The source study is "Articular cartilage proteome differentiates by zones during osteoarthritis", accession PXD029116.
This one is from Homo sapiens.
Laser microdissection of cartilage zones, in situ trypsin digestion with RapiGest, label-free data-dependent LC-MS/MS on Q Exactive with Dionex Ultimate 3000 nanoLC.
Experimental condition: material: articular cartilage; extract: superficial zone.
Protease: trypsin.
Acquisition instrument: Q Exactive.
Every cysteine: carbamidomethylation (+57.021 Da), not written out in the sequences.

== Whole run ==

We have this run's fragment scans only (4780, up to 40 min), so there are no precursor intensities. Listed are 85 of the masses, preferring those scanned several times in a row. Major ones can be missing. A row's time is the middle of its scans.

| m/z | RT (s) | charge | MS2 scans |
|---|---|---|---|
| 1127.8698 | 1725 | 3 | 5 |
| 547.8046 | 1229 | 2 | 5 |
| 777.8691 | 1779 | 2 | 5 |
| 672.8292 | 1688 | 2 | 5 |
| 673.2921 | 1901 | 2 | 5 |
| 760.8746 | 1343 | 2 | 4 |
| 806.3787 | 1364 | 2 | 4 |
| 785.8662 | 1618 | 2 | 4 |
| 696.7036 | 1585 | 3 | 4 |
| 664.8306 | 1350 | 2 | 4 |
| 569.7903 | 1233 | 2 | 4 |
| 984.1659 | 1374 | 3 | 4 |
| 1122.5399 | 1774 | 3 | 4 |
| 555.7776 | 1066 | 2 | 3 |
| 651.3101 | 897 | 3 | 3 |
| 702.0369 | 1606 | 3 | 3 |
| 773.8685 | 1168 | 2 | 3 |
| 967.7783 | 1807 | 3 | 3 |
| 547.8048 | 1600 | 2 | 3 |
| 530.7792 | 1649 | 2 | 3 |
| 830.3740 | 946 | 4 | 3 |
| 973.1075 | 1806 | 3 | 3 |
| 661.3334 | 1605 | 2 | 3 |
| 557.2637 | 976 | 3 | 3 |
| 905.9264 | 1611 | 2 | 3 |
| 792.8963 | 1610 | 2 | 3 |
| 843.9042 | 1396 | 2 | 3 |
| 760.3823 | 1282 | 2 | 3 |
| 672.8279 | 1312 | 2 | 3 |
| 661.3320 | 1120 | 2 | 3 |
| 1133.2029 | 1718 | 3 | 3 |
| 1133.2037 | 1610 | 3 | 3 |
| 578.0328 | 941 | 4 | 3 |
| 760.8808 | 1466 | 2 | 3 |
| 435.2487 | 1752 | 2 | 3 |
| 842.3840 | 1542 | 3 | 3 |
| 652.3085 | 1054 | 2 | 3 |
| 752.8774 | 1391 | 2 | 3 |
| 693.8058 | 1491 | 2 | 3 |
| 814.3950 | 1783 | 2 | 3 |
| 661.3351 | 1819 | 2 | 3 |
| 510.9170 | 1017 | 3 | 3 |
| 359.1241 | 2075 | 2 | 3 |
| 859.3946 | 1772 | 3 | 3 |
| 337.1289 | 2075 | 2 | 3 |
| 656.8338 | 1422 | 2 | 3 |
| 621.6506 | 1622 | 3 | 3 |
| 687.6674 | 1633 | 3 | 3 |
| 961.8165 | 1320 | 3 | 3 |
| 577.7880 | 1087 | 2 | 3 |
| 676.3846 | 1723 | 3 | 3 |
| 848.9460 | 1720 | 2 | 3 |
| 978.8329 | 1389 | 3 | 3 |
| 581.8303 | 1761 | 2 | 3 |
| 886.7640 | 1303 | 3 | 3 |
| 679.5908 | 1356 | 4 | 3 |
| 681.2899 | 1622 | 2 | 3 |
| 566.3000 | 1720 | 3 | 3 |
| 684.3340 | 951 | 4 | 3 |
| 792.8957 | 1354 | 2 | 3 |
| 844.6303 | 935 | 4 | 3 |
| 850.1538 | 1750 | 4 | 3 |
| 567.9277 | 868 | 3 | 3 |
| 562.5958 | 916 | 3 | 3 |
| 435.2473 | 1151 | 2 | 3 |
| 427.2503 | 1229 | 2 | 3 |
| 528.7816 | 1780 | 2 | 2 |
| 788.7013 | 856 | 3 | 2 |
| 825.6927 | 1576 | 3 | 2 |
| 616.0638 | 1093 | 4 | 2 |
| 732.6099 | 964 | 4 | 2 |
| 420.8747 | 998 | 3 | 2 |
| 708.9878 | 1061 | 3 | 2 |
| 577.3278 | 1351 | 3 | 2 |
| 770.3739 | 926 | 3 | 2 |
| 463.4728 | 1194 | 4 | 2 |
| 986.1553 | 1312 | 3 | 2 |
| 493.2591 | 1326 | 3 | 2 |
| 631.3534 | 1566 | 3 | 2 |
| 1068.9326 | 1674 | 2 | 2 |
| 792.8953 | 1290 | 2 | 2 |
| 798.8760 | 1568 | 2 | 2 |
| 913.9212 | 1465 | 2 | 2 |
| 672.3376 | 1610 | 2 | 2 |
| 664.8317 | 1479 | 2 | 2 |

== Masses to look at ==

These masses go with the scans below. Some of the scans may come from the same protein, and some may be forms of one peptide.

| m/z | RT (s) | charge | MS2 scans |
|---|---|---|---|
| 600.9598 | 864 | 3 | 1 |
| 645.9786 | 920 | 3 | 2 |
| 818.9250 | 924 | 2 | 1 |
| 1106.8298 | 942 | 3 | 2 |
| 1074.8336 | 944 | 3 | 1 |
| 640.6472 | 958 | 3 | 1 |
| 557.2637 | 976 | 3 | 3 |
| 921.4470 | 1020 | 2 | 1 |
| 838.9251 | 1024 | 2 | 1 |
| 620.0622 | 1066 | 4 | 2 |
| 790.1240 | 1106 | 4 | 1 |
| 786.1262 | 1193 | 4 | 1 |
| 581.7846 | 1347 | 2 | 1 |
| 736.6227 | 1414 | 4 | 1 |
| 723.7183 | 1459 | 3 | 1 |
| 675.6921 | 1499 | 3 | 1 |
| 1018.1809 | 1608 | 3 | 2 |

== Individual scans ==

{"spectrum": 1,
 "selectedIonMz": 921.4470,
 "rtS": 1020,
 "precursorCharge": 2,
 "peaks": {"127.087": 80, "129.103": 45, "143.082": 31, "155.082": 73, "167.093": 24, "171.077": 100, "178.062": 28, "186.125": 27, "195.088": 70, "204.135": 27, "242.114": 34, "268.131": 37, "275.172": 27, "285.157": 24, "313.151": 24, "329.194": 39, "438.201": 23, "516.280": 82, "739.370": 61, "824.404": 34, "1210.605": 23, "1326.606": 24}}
Leading candidate: GHP(ox)GPP(ox)GPP(ox)GEQGLP(ox)GAAGK 35%
Annotated peaks: y1-H2O (129.10), a2 (167.09), y2-H2O (186.13), b2 (195.09), y2 (204.14), internal-P(ox)GA (242.11), internal-P(ox)GP (268.13), y3 (275.17), internal-P(ox)GAA (313.15), internal-P(ox)GPP(ox)G (438.20), y6 (516.28), y16++ (739.37), y18++ (824.40), y13 (1210.61), b14 (1326.61)

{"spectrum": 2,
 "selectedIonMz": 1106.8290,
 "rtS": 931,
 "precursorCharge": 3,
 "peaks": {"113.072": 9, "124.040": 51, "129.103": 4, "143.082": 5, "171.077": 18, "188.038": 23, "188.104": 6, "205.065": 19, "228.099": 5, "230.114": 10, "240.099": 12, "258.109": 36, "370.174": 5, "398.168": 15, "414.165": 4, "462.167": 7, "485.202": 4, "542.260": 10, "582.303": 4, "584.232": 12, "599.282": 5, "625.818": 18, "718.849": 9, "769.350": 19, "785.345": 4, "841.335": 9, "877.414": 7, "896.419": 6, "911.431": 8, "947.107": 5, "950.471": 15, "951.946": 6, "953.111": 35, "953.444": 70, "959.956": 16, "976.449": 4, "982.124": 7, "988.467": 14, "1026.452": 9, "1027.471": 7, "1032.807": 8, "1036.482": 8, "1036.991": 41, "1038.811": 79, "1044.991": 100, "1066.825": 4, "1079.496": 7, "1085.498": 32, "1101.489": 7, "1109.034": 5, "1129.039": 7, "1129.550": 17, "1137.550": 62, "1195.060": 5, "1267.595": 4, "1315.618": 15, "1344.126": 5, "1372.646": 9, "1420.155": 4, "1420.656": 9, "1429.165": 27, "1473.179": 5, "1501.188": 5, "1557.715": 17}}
Leading candidate: GM(ox)P(ox)GSP(ox)GGPGSDGKP(ox)GPP(ox)GSQGESGRP(ox)GPP(ox)GPSGPR 30%
Annotated peaks: b2 (205.07), internal-P(ox)GG (228.10), internal-P(ox)GS-H2O (240.10), internal-P(ox)GS (258.11), b5-CH4SO (398.17), internal-PGSDG (414.17), b5 (462.17), internal-P(ox)GSP(ox)GG (485.20), internal-PGSDGK (542.26), y12++ (582.30), y13++ (625.82), y15++ (718.85), y19++ (911.43), y10 (950.47), y20++ (959.96), y21++ (988.47), y22-NH3++ (1036.48), y34+++ (1038.81), y22++ (1044.99), p-CH4SO+++ (1085.50), y23++ (1109.03), y24-NH3++ (1129.04), y24-NH3++ isotope (1129.55), y24++ (1137.55), y25++ (1195.06), y28++ (1315.62), y29++ (1344.13), y30++ (1372.65), y31-H2O++ (1420.16), y31-NH3++ (1420.66), y31++ (1429.17), y33++ (1501.19), y34++ (1557.72)

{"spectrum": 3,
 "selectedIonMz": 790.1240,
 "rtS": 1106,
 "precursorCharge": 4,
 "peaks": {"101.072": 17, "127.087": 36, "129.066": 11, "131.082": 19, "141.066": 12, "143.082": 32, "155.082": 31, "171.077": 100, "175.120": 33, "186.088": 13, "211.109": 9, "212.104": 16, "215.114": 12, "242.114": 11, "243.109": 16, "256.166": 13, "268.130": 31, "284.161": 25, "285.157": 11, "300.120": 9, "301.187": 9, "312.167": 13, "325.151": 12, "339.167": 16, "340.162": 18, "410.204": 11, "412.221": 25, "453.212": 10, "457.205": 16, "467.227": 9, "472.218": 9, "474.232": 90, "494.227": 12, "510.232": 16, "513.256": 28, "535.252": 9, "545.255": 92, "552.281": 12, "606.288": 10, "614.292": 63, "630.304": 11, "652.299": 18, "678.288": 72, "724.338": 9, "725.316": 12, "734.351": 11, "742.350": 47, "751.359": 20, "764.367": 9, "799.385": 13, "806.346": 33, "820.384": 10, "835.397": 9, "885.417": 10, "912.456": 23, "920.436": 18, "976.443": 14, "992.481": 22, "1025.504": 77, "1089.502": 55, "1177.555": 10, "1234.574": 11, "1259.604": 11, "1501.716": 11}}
Leading candidate: GGAGPP(ox)GPEGGKGAAGPP(ox)GP(ox)PGAAGTP(ox)GLQGM(ox)P(ox)GER 20%; GGAGPP(ox)GPEGGKGAAGP(ox)PGPP(ox)GAAGTP(ox)GLQGM(ox)P(ox)GER 20%
Same sequence; the site is what is uncertain.
Annotated peaks (first sequence): imm(Q) (101.07), internal-GP-CO (127.09), internal-GA (129.07), internal-AA (143.08), internal-GP (155.08), internal-P(ox)G (171.08), y1 (175.12), b3 (186.09), internal-PP(ox) (211.11), a4 (215.11), b4 (243.11), internal-GPP(ox) (268.13), internal-P(ox)GL (284.16), internal-P(ox)GE (300.12), a5 (312.17), internal-GPP(ox)G (325.15), internal-AGPP(ox) (339.17), b5 (340.16), internal-P(ox)PGAA (410.20), internal-P(ox)GLQ (412.22), b6 (453.21), y4-NH3 (457.21), internal-P(ox)PGAAG (467.23), y4 (474.23), internal-PP(ox)GPE (494.23), b7 (510.23), y10-CH4SO++ (513.26), internal-PP(ox)GP(ox)PG (535.25), y10++ (545.26), y6-CH4SO (614.29), y6 (678.29), b19-H2O++ (742.35), b19++ (751.36), y7 (806.35), y17-NH3++ (820.38), y9-CH4SO (912.46), b23++ (920.44), y10-CH4SO (1025.50), y10 (1089.50), b15 (1177.56), b16 (1234.57), b19 (1501.72)

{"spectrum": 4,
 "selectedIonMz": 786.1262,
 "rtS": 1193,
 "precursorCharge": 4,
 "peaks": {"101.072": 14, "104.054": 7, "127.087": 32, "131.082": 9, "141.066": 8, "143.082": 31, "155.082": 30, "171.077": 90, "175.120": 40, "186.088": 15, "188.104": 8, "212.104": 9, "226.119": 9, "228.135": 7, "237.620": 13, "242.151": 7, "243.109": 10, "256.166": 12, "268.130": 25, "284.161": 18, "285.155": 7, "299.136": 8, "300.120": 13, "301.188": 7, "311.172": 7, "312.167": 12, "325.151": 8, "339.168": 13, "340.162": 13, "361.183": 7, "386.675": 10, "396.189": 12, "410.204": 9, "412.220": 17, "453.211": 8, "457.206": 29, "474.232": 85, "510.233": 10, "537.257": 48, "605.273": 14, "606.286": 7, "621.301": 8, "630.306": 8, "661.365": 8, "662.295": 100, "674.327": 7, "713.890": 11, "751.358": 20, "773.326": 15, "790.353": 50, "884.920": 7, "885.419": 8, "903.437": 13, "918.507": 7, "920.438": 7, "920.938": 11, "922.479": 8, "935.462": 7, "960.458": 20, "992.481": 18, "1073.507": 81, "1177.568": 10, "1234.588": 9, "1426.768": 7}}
Leading candidate: GGAGPP(ox)GPEGGKGAAGP(ox)PGP(ox)PGAAGTP(ox)GLQGMP(ox)GER 45%; GGAGP(ox)PGPEGGKGAAGP(ox)PGPP(ox)GAAGTP(ox)GLQGMP(ox)GER 15%; GGAGP(ox)PGPEGGKGAAGPP(ox)GP(ox)PGAAGTP(ox)GLQGMP(ox)GER 10%
Same sequence; the site is what is uncertain.
Annotated peaks (first sequence): imm(Q) (101.07), imm(M) (104.05), internal-GP-CO (127.09), internal-AA (143.08), internal-GP (155.08), internal-P(ox)G (171.08), y1 (175.12), b3 (186.09), internal-AGP (226.12), y4++ (237.62), internal-LQ (242.15), b4 (243.11), internal-GPP(ox) (268.13), internal-P(ox)GL (284.16), internal-P(ox)GE (300.12), a5 (312.17), internal-GPP(ox)G (325.15), internal-AGPP(ox) (339.17), b5 (340.16), y3 (361.18), y7-H2O++ (386.68), internal-P(ox)PGAA (410.20), internal-P(ox)GLQ (412.22), b6 (453.21), y4-NH3 (457.21), y4 (474.23), b7 (510.23), y10++ (537.26), y5 (605.27), y6 (662.30), b17++ (674.33), b19++ (751.36), y7-NH3 (773.33), y7 (790.35), b22++ (884.92), y8-H2O (885.42), y8 (903.44), b23++ (920.44), b23++ isotope (920.94), y9 (960.46), y10 (1073.51), b15 (1177.57), b16 (1234.59)

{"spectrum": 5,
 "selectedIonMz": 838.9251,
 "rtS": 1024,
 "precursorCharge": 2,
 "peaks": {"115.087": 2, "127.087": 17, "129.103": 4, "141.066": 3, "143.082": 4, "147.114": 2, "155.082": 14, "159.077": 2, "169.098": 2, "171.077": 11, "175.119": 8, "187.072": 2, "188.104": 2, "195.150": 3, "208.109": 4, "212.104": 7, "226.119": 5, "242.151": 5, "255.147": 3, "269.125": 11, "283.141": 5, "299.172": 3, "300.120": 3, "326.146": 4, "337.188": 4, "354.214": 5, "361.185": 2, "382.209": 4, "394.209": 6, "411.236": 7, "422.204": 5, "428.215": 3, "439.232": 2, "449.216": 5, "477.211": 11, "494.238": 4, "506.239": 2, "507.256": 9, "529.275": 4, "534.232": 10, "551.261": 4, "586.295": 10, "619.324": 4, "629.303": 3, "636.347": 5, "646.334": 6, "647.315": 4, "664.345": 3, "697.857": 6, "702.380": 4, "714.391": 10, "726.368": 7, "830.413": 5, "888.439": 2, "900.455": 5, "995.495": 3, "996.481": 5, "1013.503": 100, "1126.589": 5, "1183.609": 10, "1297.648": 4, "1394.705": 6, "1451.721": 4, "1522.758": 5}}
Leading candidate: GPAGPNGIP(ox)GEKGPAGER 90%
Annotated peaks: a2 (127.09), internal-P(ox)G-CO (143.08), b2 (155.08), internal-GE-CO (159.08), internal-PA (169.10), internal-P(ox)G (171.08), y1 (175.12), internal-GE (187.07), b3-H2O (208.11), internal-PN (212.10), b3 (226.12), a4 (255.15), internal-GPN (269.13), b4 (283.14), internal-P(ox)GE (300.12), internal-GPNG (326.15), internal-KGPA (354.21), y3 (361.19), internal-PNGI (382.21), internal-P(ox)GEK (428.22), b6-NH3 (477.21), b6 (494.24), y10++ (507.26), y5 (529.28), b7-NH3 (534.23), b7 (551.26), y6 (586.30), a8 (636.35), b8-H2O (646.33), b8-NH3 (647.32), b8 (664.35), y14++ (697.86), y7 (714.39), y15++ (726.37), p-NH3++ (830.41), y9 (900.46), y10-H2O (995.50), y10-NH3 (996.48), y10 (1013.50), y11 (1126.59), y12 (1183.61), y13 (1297.65), y14 (1394.71), y15 (1451.72), y16 (1522.76)

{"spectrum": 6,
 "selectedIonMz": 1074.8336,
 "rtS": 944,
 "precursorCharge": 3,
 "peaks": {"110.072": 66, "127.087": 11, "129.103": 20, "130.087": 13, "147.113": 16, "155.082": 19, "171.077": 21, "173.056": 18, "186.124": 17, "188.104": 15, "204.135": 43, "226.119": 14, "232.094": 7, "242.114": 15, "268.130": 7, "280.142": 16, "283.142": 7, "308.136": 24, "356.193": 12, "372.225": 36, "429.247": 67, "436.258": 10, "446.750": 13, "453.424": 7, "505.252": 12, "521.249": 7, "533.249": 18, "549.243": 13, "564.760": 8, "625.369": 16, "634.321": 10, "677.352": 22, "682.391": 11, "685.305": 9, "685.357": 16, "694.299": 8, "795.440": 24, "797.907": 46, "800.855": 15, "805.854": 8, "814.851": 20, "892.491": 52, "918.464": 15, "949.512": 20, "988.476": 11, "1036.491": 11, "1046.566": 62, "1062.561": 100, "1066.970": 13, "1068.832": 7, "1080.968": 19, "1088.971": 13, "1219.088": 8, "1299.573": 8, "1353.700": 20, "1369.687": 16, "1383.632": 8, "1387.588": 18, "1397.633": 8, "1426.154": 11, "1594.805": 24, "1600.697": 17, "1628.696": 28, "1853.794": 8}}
Leading candidate: DGSP(ox)GGKGDRGENGSP(ox)GAPGAP(ox)GHP(ox)GPP(ox)GPVGPAGK 15%; DGSP(ox)GGKGDRGENGSP(ox)GAP(ox)GAP(ox)GHPGPP(ox)GPVGPAGK 10%; DGSP(ox)GGKGDRGENGSP(ox)GAP(ox)GAPGHP(ox)GPP(ox)GPVGPAGK 10%
Same sequence; the site is what is uncertain.
Annotated peaks (first sequence): imm(H) (110.07), internal-PG-CO (127.09), y1-H2O (129.10), y1-NH3 (130.09), y1 (147.11), internal-PG (155.08), internal-P(ox)G (171.08), b2 (173.06), y2-H2O (186.12), y2 (204.14), internal-GAP (226.12), a3 (232.09), internal-P(ox)GA (242.11), internal-P(ox)GP (268.13), internal-GAPG (283.14), internal-P(ox)GH (308.14), internal-P(ox)GGK (356.19), y4 (372.23), y5 (429.25), y10++ (446.75), internal-PGAP(ox)GH (533.25), y7 (625.37), y8 (682.39), b15++ (694.30), y9 (795.44), y18++ (797.91), b18++ (814.85), y10 (892.49), y21++ (918.46), y11 (949.51), y33+++ (988.48), y35+++ (1036.49), y12 (1062.56), p-H2O+++ (1068.83), b24++ (1080.97), b29++ (1299.57), y15 (1369.69), b15 (1387.59), b31++ (1397.63), y18 (1594.81), a18 (1600.70), b18 (1628.70), b21 (1853.79)

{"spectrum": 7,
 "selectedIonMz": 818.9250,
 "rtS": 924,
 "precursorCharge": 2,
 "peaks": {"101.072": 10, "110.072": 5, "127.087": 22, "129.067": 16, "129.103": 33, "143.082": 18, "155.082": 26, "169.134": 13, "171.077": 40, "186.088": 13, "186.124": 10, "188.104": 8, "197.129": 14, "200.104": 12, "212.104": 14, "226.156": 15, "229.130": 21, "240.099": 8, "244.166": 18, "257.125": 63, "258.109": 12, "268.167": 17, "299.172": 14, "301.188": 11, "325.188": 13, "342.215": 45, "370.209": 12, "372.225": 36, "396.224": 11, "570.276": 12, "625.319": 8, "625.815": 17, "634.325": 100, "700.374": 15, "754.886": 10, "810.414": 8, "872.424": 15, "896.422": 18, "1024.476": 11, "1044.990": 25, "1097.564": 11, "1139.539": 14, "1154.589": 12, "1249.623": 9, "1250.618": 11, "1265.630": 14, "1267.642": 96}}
Leading candidate: GAAGLP(ox)GPKGDRGDAGPK 90%
Annotated peaks: a2 (101.07), internal-GP-CO (127.09), b2 (129.07), y1-H2O (129.10), internal-AA (143.08), internal-GP (155.08), internal-P(ox)G (171.08), internal-KG (186.12), b3 (200.10), y2-H2O (226.16), a4 (229.13), y2 (244.17), b4 (257.13), y3 (301.19), a5 (342.22), b5 (370.21), y4 (372.23), internal-P(ox)GPK (396.22), y13-H2O++ (625.32), y13-NH3++ (625.82), y13++ (634.33), y7 (700.37), p-NH3++ (810.41), y9 (872.42), y11 (1097.56), y12 (1154.59), y13-H2O (1249.62), y13-NH3 (1250.62), b14 (1265.63), y13 (1267.64)

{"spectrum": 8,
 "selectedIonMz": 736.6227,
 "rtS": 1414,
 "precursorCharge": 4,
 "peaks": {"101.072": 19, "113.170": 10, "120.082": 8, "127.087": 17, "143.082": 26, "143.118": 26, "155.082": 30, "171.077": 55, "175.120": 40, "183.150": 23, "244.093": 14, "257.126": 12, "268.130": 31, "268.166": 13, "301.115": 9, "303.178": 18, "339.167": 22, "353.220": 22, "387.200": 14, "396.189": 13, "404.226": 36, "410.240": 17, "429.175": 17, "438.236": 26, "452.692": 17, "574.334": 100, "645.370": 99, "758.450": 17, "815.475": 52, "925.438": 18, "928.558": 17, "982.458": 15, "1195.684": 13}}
Leading candidate: GDAGQP(ox)GEKGSPGAQGPP(ox)GAP(ox)GPLGIAGITGAR 10%; GDAGQP(ox)GEKGSP(ox)GAQGPPGAP(ox)GPLGIAGITGAR 10%; GDAGQPGEKGSP(ox)GAQGPP(ox)GAP(ox)GPLGIAGITGAR 10%
Same sequence; the site is what is uncertain.
Annotated peaks (first sequence): imm(Q) (101.07), internal-PG-CO (127.09), internal-P(ox)G-CO (143.08), internal-PG (155.08), internal-P(ox)G (171.08), y1 (175.12), b3 (244.09), internal-AGQ (257.13), internal-GPP(ox) (268.13), internal-GPL (268.17), b4 (301.12), y3 (303.18), internal-PP(ox)GA (339.17), y4-NH3 (387.20), internal-QGPP(ox) (396.19), y4 (404.23), b5 (429.18), internal-P(ox)GPLG (438.24), y6 (574.33), y7 (645.37), y8 (758.45), y9 (815.48), y10 (928.56), y13 (1195.68)

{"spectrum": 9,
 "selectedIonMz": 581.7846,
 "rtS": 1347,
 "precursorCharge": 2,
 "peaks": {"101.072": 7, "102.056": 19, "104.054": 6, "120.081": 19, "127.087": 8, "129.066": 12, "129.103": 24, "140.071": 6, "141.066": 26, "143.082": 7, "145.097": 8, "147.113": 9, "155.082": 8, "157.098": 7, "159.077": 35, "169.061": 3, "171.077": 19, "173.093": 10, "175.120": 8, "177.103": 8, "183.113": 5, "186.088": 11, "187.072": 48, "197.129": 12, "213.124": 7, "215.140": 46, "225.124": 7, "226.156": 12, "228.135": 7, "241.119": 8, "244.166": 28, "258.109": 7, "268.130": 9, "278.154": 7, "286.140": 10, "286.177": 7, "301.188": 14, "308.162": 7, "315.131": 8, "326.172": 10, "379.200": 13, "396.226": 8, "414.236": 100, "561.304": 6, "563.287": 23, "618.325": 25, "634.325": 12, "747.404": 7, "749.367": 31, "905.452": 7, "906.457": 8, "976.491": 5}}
Leading candidate: GQ(deam)AGVMGFP(ox)GPK 99%
Annotated peaks: internal-AG-CO (101.07), imm(M) (104.05), imm(F) (120.08), internal-GP-CO (127.09), internal-AG (129.07), y1-H2O (129.10), internal-P(ox)G-CO (143.08), y1 (147.11), internal-GP (155.08), internal-GV (157.10), a2 (159.08), b2-H2O (169.06), internal-P(ox)G (171.08), b2 (187.07), y2-H2O (226.16), internal-AGV (228.14), y2 (244.17), b3 (258.11), internal-P(ox)GP (268.13), y3 (301.19), b4 (315.13), y4-H2O (396.23), y4 (414.24), y5 (561.30), y6 (618.33), y7 (749.37), y9 (905.45), y9 isotope (906.46), y10 (976.49)

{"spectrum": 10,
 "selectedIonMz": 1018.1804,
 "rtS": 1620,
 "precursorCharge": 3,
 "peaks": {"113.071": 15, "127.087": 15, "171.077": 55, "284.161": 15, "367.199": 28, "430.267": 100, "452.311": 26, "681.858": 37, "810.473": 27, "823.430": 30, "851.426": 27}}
Leading candidate: GIP(ox)GPVGEQGLP(ox)GAAGQDGPPGPM(ox)GPP(ox)GLP(ox)GLK 20%; GIP(ox)GPVGEQGLP(ox)GAAGQDGPP(ox)GPMGP(ox)PGLP(ox)GLK 15%
Same sequence; the site is what is uncertain.
Annotated peaks (first sequence): internal-P(ox)G (171.08), b3 (284.16), internal-P(ox)GPV (367.20), y4 (430.27), y14++ (681.86), y8 (810.47), a9 (823.43), b9 (851.43)

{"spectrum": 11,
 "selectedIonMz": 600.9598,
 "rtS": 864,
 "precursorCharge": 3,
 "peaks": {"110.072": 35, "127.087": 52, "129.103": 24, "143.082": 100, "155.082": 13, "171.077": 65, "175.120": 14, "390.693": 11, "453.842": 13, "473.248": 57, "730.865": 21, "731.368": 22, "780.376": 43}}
Leading candidate: GP(ox)P(ox)GPP(ox)GKDGLP(ox)GHP(ox)GQR 35%
Annotated peaks: imm(H) (110.07), internal-GP-CO (127.09), a2 (143.08), internal-GP (155.08), b2 (171.08), y1 (175.12), y7++ (390.69), y4 (473.25), y14++ (730.87), y14++ isotope (731.37), y7 (780.38)

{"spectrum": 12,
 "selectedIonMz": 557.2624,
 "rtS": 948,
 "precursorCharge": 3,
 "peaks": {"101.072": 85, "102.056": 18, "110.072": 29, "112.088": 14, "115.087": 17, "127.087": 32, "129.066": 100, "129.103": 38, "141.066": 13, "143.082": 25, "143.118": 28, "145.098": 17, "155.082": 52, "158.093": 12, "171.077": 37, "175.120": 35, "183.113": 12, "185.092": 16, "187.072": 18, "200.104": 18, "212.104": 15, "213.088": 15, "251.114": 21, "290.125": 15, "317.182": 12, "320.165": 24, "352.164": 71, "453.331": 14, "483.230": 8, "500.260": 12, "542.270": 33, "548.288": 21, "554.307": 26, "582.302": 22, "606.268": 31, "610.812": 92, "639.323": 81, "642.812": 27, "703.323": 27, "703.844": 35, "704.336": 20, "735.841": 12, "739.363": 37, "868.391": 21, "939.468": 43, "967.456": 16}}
Leading candidate: GAAGEPGRDGVP(ox)GGP(ox)GMR 20%; GAAGEPGRDGVPGGP(ox)GM(ox)R 15%
Same sequence; the site is what is uncertain.
Annotated peaks (first sequence): a2 (101.07), imm(E) (102.06), imm(R-NH3) (112.09), b2 (129.07), y1-NH3 (158.09), y1 (175.12), b3 (200.10), y7++ (352.16), internal-PGRDG (483.23), internal-PGRDGV (582.30), y13++ (642.81), y7 (703.32), y15++ (735.84), b10 (868.39), a11 (939.47), b11 (967.46)

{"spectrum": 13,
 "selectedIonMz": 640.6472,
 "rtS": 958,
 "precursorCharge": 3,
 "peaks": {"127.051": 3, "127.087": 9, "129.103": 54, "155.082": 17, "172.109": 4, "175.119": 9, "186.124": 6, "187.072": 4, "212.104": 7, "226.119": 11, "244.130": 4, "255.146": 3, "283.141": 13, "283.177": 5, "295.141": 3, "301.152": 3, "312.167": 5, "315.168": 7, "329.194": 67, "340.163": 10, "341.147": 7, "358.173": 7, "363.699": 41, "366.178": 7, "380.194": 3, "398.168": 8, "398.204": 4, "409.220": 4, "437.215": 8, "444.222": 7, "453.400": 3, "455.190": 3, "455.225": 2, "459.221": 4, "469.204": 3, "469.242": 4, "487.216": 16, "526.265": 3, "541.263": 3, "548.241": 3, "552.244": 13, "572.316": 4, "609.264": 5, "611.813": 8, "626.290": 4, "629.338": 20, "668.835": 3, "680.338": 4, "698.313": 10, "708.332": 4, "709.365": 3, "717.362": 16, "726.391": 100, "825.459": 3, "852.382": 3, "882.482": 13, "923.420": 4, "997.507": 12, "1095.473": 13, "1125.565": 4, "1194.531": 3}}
Leading candidate: GDKGEPGGPGADGVPGKDGPR 99%
Annotated peaks: internal-PG-CO (127.09), internal-PG (155.08), y1 (175.12), internal-KG (186.12), internal-GE (187.07), internal-PGG (212.10), internal-PGA (226.12), internal-DK (244.13), y2-NH3 (255.15), b3-H2O (283.14), internal-PGK (283.18), b3 (301.15), y3-NH3 (312.17), internal-KGE (315.17), y3 (329.19), b4-H2O (340.16), b4-NH3 (341.15), b4 (358.17), y7++ (363.70), internal-PGGPG (366.18), internal-PGADG (398.17), internal-PGKD (398.20), internal-PGGPGA (437.22), y4 (444.22), internal-PGKDG (455.23), a5 (459.22), b5-H2O (469.20), b5 (487.22), y11-NH3++ (526.27), b13++ (548.24), y5 (572.32), y13++ (611.81), y6 (629.34), y15++ (668.84), b8 (698.31), y7-NH3 (709.37), y16++ (717.36), y7 (726.39), y8 (825.46), b10 (852.38), y9 (882.48), b11 (923.42), y10 (997.51), b13 (1095.47), y12 (1125.57), b14 (1194.53)

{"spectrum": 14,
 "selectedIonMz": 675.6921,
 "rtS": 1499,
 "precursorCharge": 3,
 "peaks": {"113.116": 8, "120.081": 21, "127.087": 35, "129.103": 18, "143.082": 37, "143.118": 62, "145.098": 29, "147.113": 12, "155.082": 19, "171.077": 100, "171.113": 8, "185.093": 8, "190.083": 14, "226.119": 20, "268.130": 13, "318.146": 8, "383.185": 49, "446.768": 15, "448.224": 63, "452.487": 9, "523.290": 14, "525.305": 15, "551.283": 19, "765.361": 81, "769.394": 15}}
Leading candidate: GLP(ox)GPP(ox)GIKGP(ox)AGIP(ox)GFP(ox)GMK 20%; GLP(ox)GP(ox)P(ox)GIKGPAGIP(ox)GFP(ox)GMK 15%
Same sequence; the site is what is uncertain.
Annotated peaks (first sequence): imm(F) (120.08), internal-GP-CO (127.09), y1-H2O (129.10), internal-P(ox)G-CO (143.08), a2 (143.12), y1 (147.11), internal-GP (155.08), internal-P(ox)G (171.08), b2 (171.11), internal-P(ox)A (185.09), internal-P(ox)GP (268.13), y3-NH3 (318.15), y7++ (383.19), y4 (448.22), a6 (523.29), b6 (551.28), y7 (765.36)

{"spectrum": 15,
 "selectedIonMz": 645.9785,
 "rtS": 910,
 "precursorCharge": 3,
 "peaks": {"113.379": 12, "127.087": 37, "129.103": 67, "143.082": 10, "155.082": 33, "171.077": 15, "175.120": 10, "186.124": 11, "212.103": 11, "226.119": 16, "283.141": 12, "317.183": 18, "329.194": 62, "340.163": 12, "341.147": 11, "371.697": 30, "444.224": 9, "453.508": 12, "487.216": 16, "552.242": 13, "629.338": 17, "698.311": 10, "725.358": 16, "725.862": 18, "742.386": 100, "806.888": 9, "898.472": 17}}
Leading candidate: GDKGEPGGPGADGVP(ox)GKDGPR 40%
Annotated peaks: internal-PG-CO (127.09), internal-PG (155.08), b4-NH3++ (171.08), y1 (175.12), internal-KG (186.12), internal-PGG (212.10), internal-PGA (226.12), b3-H2O (283.14), y3 (329.19), b4-H2O (340.16), b4-NH3 (341.15), y7++ (371.70), y4 (444.22), b5 (487.22), y6 (629.34), b8 (698.31), y16++ (725.36), y16++ isotope (725.86), y7 (742.39), y9 (898.47)

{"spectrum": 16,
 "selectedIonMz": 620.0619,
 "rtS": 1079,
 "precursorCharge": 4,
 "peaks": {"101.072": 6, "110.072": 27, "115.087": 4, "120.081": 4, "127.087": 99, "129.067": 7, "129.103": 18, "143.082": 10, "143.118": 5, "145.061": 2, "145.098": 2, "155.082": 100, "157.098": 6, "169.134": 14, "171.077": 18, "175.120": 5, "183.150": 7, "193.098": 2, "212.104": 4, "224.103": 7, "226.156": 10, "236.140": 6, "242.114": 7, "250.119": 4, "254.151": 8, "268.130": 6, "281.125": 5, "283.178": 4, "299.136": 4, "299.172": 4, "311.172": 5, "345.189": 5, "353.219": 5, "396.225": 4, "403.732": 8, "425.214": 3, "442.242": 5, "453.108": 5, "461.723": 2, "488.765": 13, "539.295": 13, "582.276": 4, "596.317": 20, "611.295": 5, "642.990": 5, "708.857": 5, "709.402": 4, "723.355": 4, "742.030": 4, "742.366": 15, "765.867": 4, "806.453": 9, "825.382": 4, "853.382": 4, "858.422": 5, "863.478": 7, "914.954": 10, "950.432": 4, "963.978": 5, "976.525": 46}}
Leading candidate: GPVGPSGPP(ox)GKDGTSGHP(ox)GPIGPP(ox)GPR 50%; GPVGPSGPP(ox)GKDGTSGHP(ox)GPIGPPGP(ox)R 25%
Same sequence; the site is what is uncertain.
Annotated peaks (first sequence): imm(H) (110.07), a2 (127.09), internal-VG-CO (129.10), internal-P(ox)G-CO (143.08), internal-SG (145.06), b2 (155.08), internal-VG (157.10), internal-P(ox)G (171.08), y1 (175.12), internal-GPS-H2O (224.10), a3 (226.16), b3-H2O (236.14), internal-GPS (242.11), b3 (254.15), internal-GPP(ox) (268.13), a4 (283.18), internal-GPSG (299.14), internal-P(ox)GK (299.17), b4 (311.17), internal-PP(ox)GK (396.23), y8++ (403.73), y4-NH3 (425.21), y4 (442.24), y10++ (488.77), y5 (539.30), y6 (596.32), y7 (709.40), y24+++ (742.03), y16++ (765.87), y8 (806.45), y18++ (858.42), y9 (863.48), y19++ (914.95), y10 (976.53)

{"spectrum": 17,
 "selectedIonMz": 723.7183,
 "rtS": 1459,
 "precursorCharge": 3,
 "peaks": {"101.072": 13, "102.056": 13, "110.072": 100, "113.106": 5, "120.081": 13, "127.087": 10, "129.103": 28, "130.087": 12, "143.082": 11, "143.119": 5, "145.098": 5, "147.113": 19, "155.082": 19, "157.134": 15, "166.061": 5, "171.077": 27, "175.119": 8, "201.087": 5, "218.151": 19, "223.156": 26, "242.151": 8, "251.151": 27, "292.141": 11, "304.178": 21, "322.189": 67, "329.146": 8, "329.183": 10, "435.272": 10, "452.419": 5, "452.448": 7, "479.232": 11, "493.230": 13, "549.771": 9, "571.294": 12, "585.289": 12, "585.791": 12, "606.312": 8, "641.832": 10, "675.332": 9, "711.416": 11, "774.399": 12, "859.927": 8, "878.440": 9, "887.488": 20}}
Leading candidate: AIHIQAEN(deam)GPHLLVEAEQAK 85%; AIHIQ(deam)AENGPHLLVEAEQAK 5%
Same sequence; the site is what is uncertain.
Annotated peaks (first sequence): imm(Q) (101.07), imm(E) (102.06), imm(H) (110.07), internal-GP-CO (127.09), y1-H2O (129.10), y1-NH3 (130.09), y1 (147.11), internal-GP (155.08), a2 (157.13), internal-AE (201.09), y2 (218.15), internal-IH-CO (223.16), internal-IQ (242.15), internal-IH (251.15), internal-GPH (292.14), b3-H2O (304.18), b3 (322.19), internal-QAE (329.15), y3-NH3 (329.18), b4 (435.27), b11++ (585.29), b11++ isotope (585.79), b12++ (641.83), y6 (675.33), y7 (774.40), b8 (878.44), y8 (887.49)

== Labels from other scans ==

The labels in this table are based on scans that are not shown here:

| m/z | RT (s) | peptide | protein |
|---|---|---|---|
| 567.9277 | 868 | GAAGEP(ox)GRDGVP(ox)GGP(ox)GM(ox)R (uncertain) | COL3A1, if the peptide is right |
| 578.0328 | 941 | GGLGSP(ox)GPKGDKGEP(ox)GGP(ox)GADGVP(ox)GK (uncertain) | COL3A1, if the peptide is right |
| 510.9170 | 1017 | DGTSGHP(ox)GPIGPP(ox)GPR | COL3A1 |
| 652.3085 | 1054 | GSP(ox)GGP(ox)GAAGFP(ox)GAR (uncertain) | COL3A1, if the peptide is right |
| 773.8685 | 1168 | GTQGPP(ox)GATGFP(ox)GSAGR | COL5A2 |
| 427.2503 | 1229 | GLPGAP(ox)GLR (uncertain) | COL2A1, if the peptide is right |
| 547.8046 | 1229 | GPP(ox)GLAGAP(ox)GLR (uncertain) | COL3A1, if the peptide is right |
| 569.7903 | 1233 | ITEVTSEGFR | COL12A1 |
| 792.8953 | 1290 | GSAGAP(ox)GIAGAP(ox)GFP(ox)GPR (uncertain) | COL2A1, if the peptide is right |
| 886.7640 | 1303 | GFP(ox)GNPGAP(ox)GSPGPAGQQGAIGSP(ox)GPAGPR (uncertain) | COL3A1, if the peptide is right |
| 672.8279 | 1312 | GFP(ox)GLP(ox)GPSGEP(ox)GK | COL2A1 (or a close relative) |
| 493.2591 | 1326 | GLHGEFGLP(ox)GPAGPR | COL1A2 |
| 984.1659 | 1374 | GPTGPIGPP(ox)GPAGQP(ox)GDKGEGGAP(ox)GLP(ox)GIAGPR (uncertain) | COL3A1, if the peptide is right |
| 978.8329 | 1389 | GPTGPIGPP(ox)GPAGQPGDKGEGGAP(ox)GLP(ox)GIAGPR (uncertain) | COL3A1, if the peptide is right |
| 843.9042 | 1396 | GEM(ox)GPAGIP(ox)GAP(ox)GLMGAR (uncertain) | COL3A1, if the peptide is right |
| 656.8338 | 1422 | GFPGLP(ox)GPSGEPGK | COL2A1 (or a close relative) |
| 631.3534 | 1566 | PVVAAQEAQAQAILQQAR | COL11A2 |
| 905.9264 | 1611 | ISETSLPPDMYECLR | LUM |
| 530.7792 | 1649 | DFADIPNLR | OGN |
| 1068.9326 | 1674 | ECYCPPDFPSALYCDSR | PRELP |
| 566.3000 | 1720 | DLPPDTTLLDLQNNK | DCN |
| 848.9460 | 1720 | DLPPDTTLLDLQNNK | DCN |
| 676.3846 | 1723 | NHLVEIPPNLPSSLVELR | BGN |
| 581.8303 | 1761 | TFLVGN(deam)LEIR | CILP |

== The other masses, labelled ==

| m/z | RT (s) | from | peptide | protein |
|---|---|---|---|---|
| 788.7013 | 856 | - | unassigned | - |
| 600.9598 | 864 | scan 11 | GP(ox)P(ox)GPP(ox)GKDGLP(ox)GHP(ox)GQR (only a guess) | COL11A1 (or a close relative), if the peptide is right |
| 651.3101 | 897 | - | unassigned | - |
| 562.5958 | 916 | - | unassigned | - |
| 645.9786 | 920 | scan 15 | GDKGEPGGPGADGVP(ox)GKDGPR (only a guess) | COL3A1, if the peptide is right |
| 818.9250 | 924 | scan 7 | GAAGLP(ox)GPKGDRGDAGPK | COL1A1 |
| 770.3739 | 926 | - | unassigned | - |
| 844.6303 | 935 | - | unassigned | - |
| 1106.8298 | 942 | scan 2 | GM(ox)P(ox)GSP(ox)GGPGSDGKP(ox)GPP(ox)GSQGESGRP(ox)GPP(ox)GPSGPR (only a guess) | COL3A1, if the peptide is right |
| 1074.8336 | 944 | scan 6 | DGSP(ox)GGKGDRGENGSP(ox)GAPGAP(ox)GHP(ox)GPP(ox)GPVGPAGK (only a guess) | COL3A1, if the peptide is right |
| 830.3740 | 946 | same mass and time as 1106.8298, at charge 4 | GM(ox)P(ox)GSP(ox)GGPGSDGKP(ox)GPP(ox)GSQGESGRP(ox)GPP(ox)GPSGPR (only a guess) | COL3A1, if the peptide is right |
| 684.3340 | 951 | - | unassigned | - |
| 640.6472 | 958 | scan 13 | GDKGEPGGPGADGVPGKDGPR | COL3A1 |
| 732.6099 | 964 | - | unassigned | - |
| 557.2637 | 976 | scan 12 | GAAGEPGRDGVP(ox)GGP(ox)GMR (only a guess) | COL3A1, if the peptide is right |
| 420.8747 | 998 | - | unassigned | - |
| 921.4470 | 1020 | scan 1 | GHP(ox)GPP(ox)GPP(ox)GEQGLP(ox)GAAGK (only a guess) | COL11A1, if the peptide is right |
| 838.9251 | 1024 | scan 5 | GPAGPNGIP(ox)GEKGPAGER | COL3A1 |
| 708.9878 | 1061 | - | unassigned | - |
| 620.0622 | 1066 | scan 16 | GPVGPSGPP(ox)GKDGTSGHP(ox)GPIGPP(ox)GPR (only a guess) | COL3A1, if the peptide is right |
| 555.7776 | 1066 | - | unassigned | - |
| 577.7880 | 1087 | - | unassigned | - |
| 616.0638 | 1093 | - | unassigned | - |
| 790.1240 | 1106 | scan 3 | GGAGPP(ox)GPEGGKGAAGPP(ox)GP(ox)PGAAGTP(ox)GLQGM(ox)P(ox)GER (only a guess) | COL3A1, if the peptide is right |
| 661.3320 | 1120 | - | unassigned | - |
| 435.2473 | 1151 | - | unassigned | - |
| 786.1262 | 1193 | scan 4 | GGAGPP(ox)GPEGGKGAAGP(ox)PGP(ox)PGAAGTP(ox)GLQGMP(ox)GER (only a guess) | COL3A1, if the peptide is right |
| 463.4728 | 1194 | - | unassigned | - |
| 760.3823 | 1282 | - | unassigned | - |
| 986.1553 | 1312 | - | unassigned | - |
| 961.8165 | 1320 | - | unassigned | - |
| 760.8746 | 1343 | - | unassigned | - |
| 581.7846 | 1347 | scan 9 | GQ(deam)AGVMGFP(ox)GPK | COL1A1 |
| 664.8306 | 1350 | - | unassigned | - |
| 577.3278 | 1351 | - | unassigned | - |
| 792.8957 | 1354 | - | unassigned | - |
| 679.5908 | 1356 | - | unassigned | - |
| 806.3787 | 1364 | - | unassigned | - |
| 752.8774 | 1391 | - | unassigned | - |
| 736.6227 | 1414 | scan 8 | GDAGQP(ox)GEKGSPGAQGPP(ox)GAP(ox)GPLGIAGITGAR (only a guess) | COL3A1, if the peptide is right |
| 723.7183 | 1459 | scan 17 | AIHIQAEN(deam)GPHLLVEAEQAK (site uncertain) | HAPLN1 |
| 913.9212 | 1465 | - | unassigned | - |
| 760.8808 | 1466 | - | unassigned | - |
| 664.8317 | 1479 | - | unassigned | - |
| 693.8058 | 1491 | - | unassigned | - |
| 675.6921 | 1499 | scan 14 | GLP(ox)GPP(ox)GIKGP(ox)AGIP(ox)GFP(ox)GMK (only a guess) | COL3A1, if the peptide is right |
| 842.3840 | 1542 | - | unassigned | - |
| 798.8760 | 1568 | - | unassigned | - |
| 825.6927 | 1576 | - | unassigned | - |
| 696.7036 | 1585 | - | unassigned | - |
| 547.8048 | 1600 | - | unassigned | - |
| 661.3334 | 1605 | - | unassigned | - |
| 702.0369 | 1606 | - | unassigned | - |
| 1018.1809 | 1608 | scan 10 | GIP(ox)GPVGEQGLP(ox)GAAGQDGPPGPM(ox)GPP(ox)GLP(ox)GLK (only a guess) | COL11A1, if the peptide is right |
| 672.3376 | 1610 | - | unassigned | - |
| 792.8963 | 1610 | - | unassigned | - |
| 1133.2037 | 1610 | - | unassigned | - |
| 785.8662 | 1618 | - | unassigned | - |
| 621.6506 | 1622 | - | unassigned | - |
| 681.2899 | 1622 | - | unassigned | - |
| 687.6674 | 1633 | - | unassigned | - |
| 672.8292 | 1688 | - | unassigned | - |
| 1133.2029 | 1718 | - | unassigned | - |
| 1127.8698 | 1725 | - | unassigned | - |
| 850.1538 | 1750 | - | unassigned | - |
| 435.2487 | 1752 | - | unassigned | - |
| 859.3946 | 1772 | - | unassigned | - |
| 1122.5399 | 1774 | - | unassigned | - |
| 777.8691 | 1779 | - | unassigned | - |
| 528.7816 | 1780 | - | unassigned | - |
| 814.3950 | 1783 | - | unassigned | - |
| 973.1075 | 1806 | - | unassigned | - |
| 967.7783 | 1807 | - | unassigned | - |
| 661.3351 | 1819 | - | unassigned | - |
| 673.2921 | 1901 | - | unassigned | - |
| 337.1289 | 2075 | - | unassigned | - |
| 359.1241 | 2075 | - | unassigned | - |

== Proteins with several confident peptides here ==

- Scans 5 and 13: 2 peptides of Collagen alpha-1(III) chain (COL3A1, P02461). These scans cover residues 492-509 and 741-761 of its 1466 residues. Scans 2, 3, 4, 6, 8, 12, 14, 15 and 16 may belong here too.
- Scans 7 and 9: 2 peptides of Collagen alpha-1(I) chain (COL1A1, P02452). These scans cover residues 575-586 and 734-751 of its 1464 residues.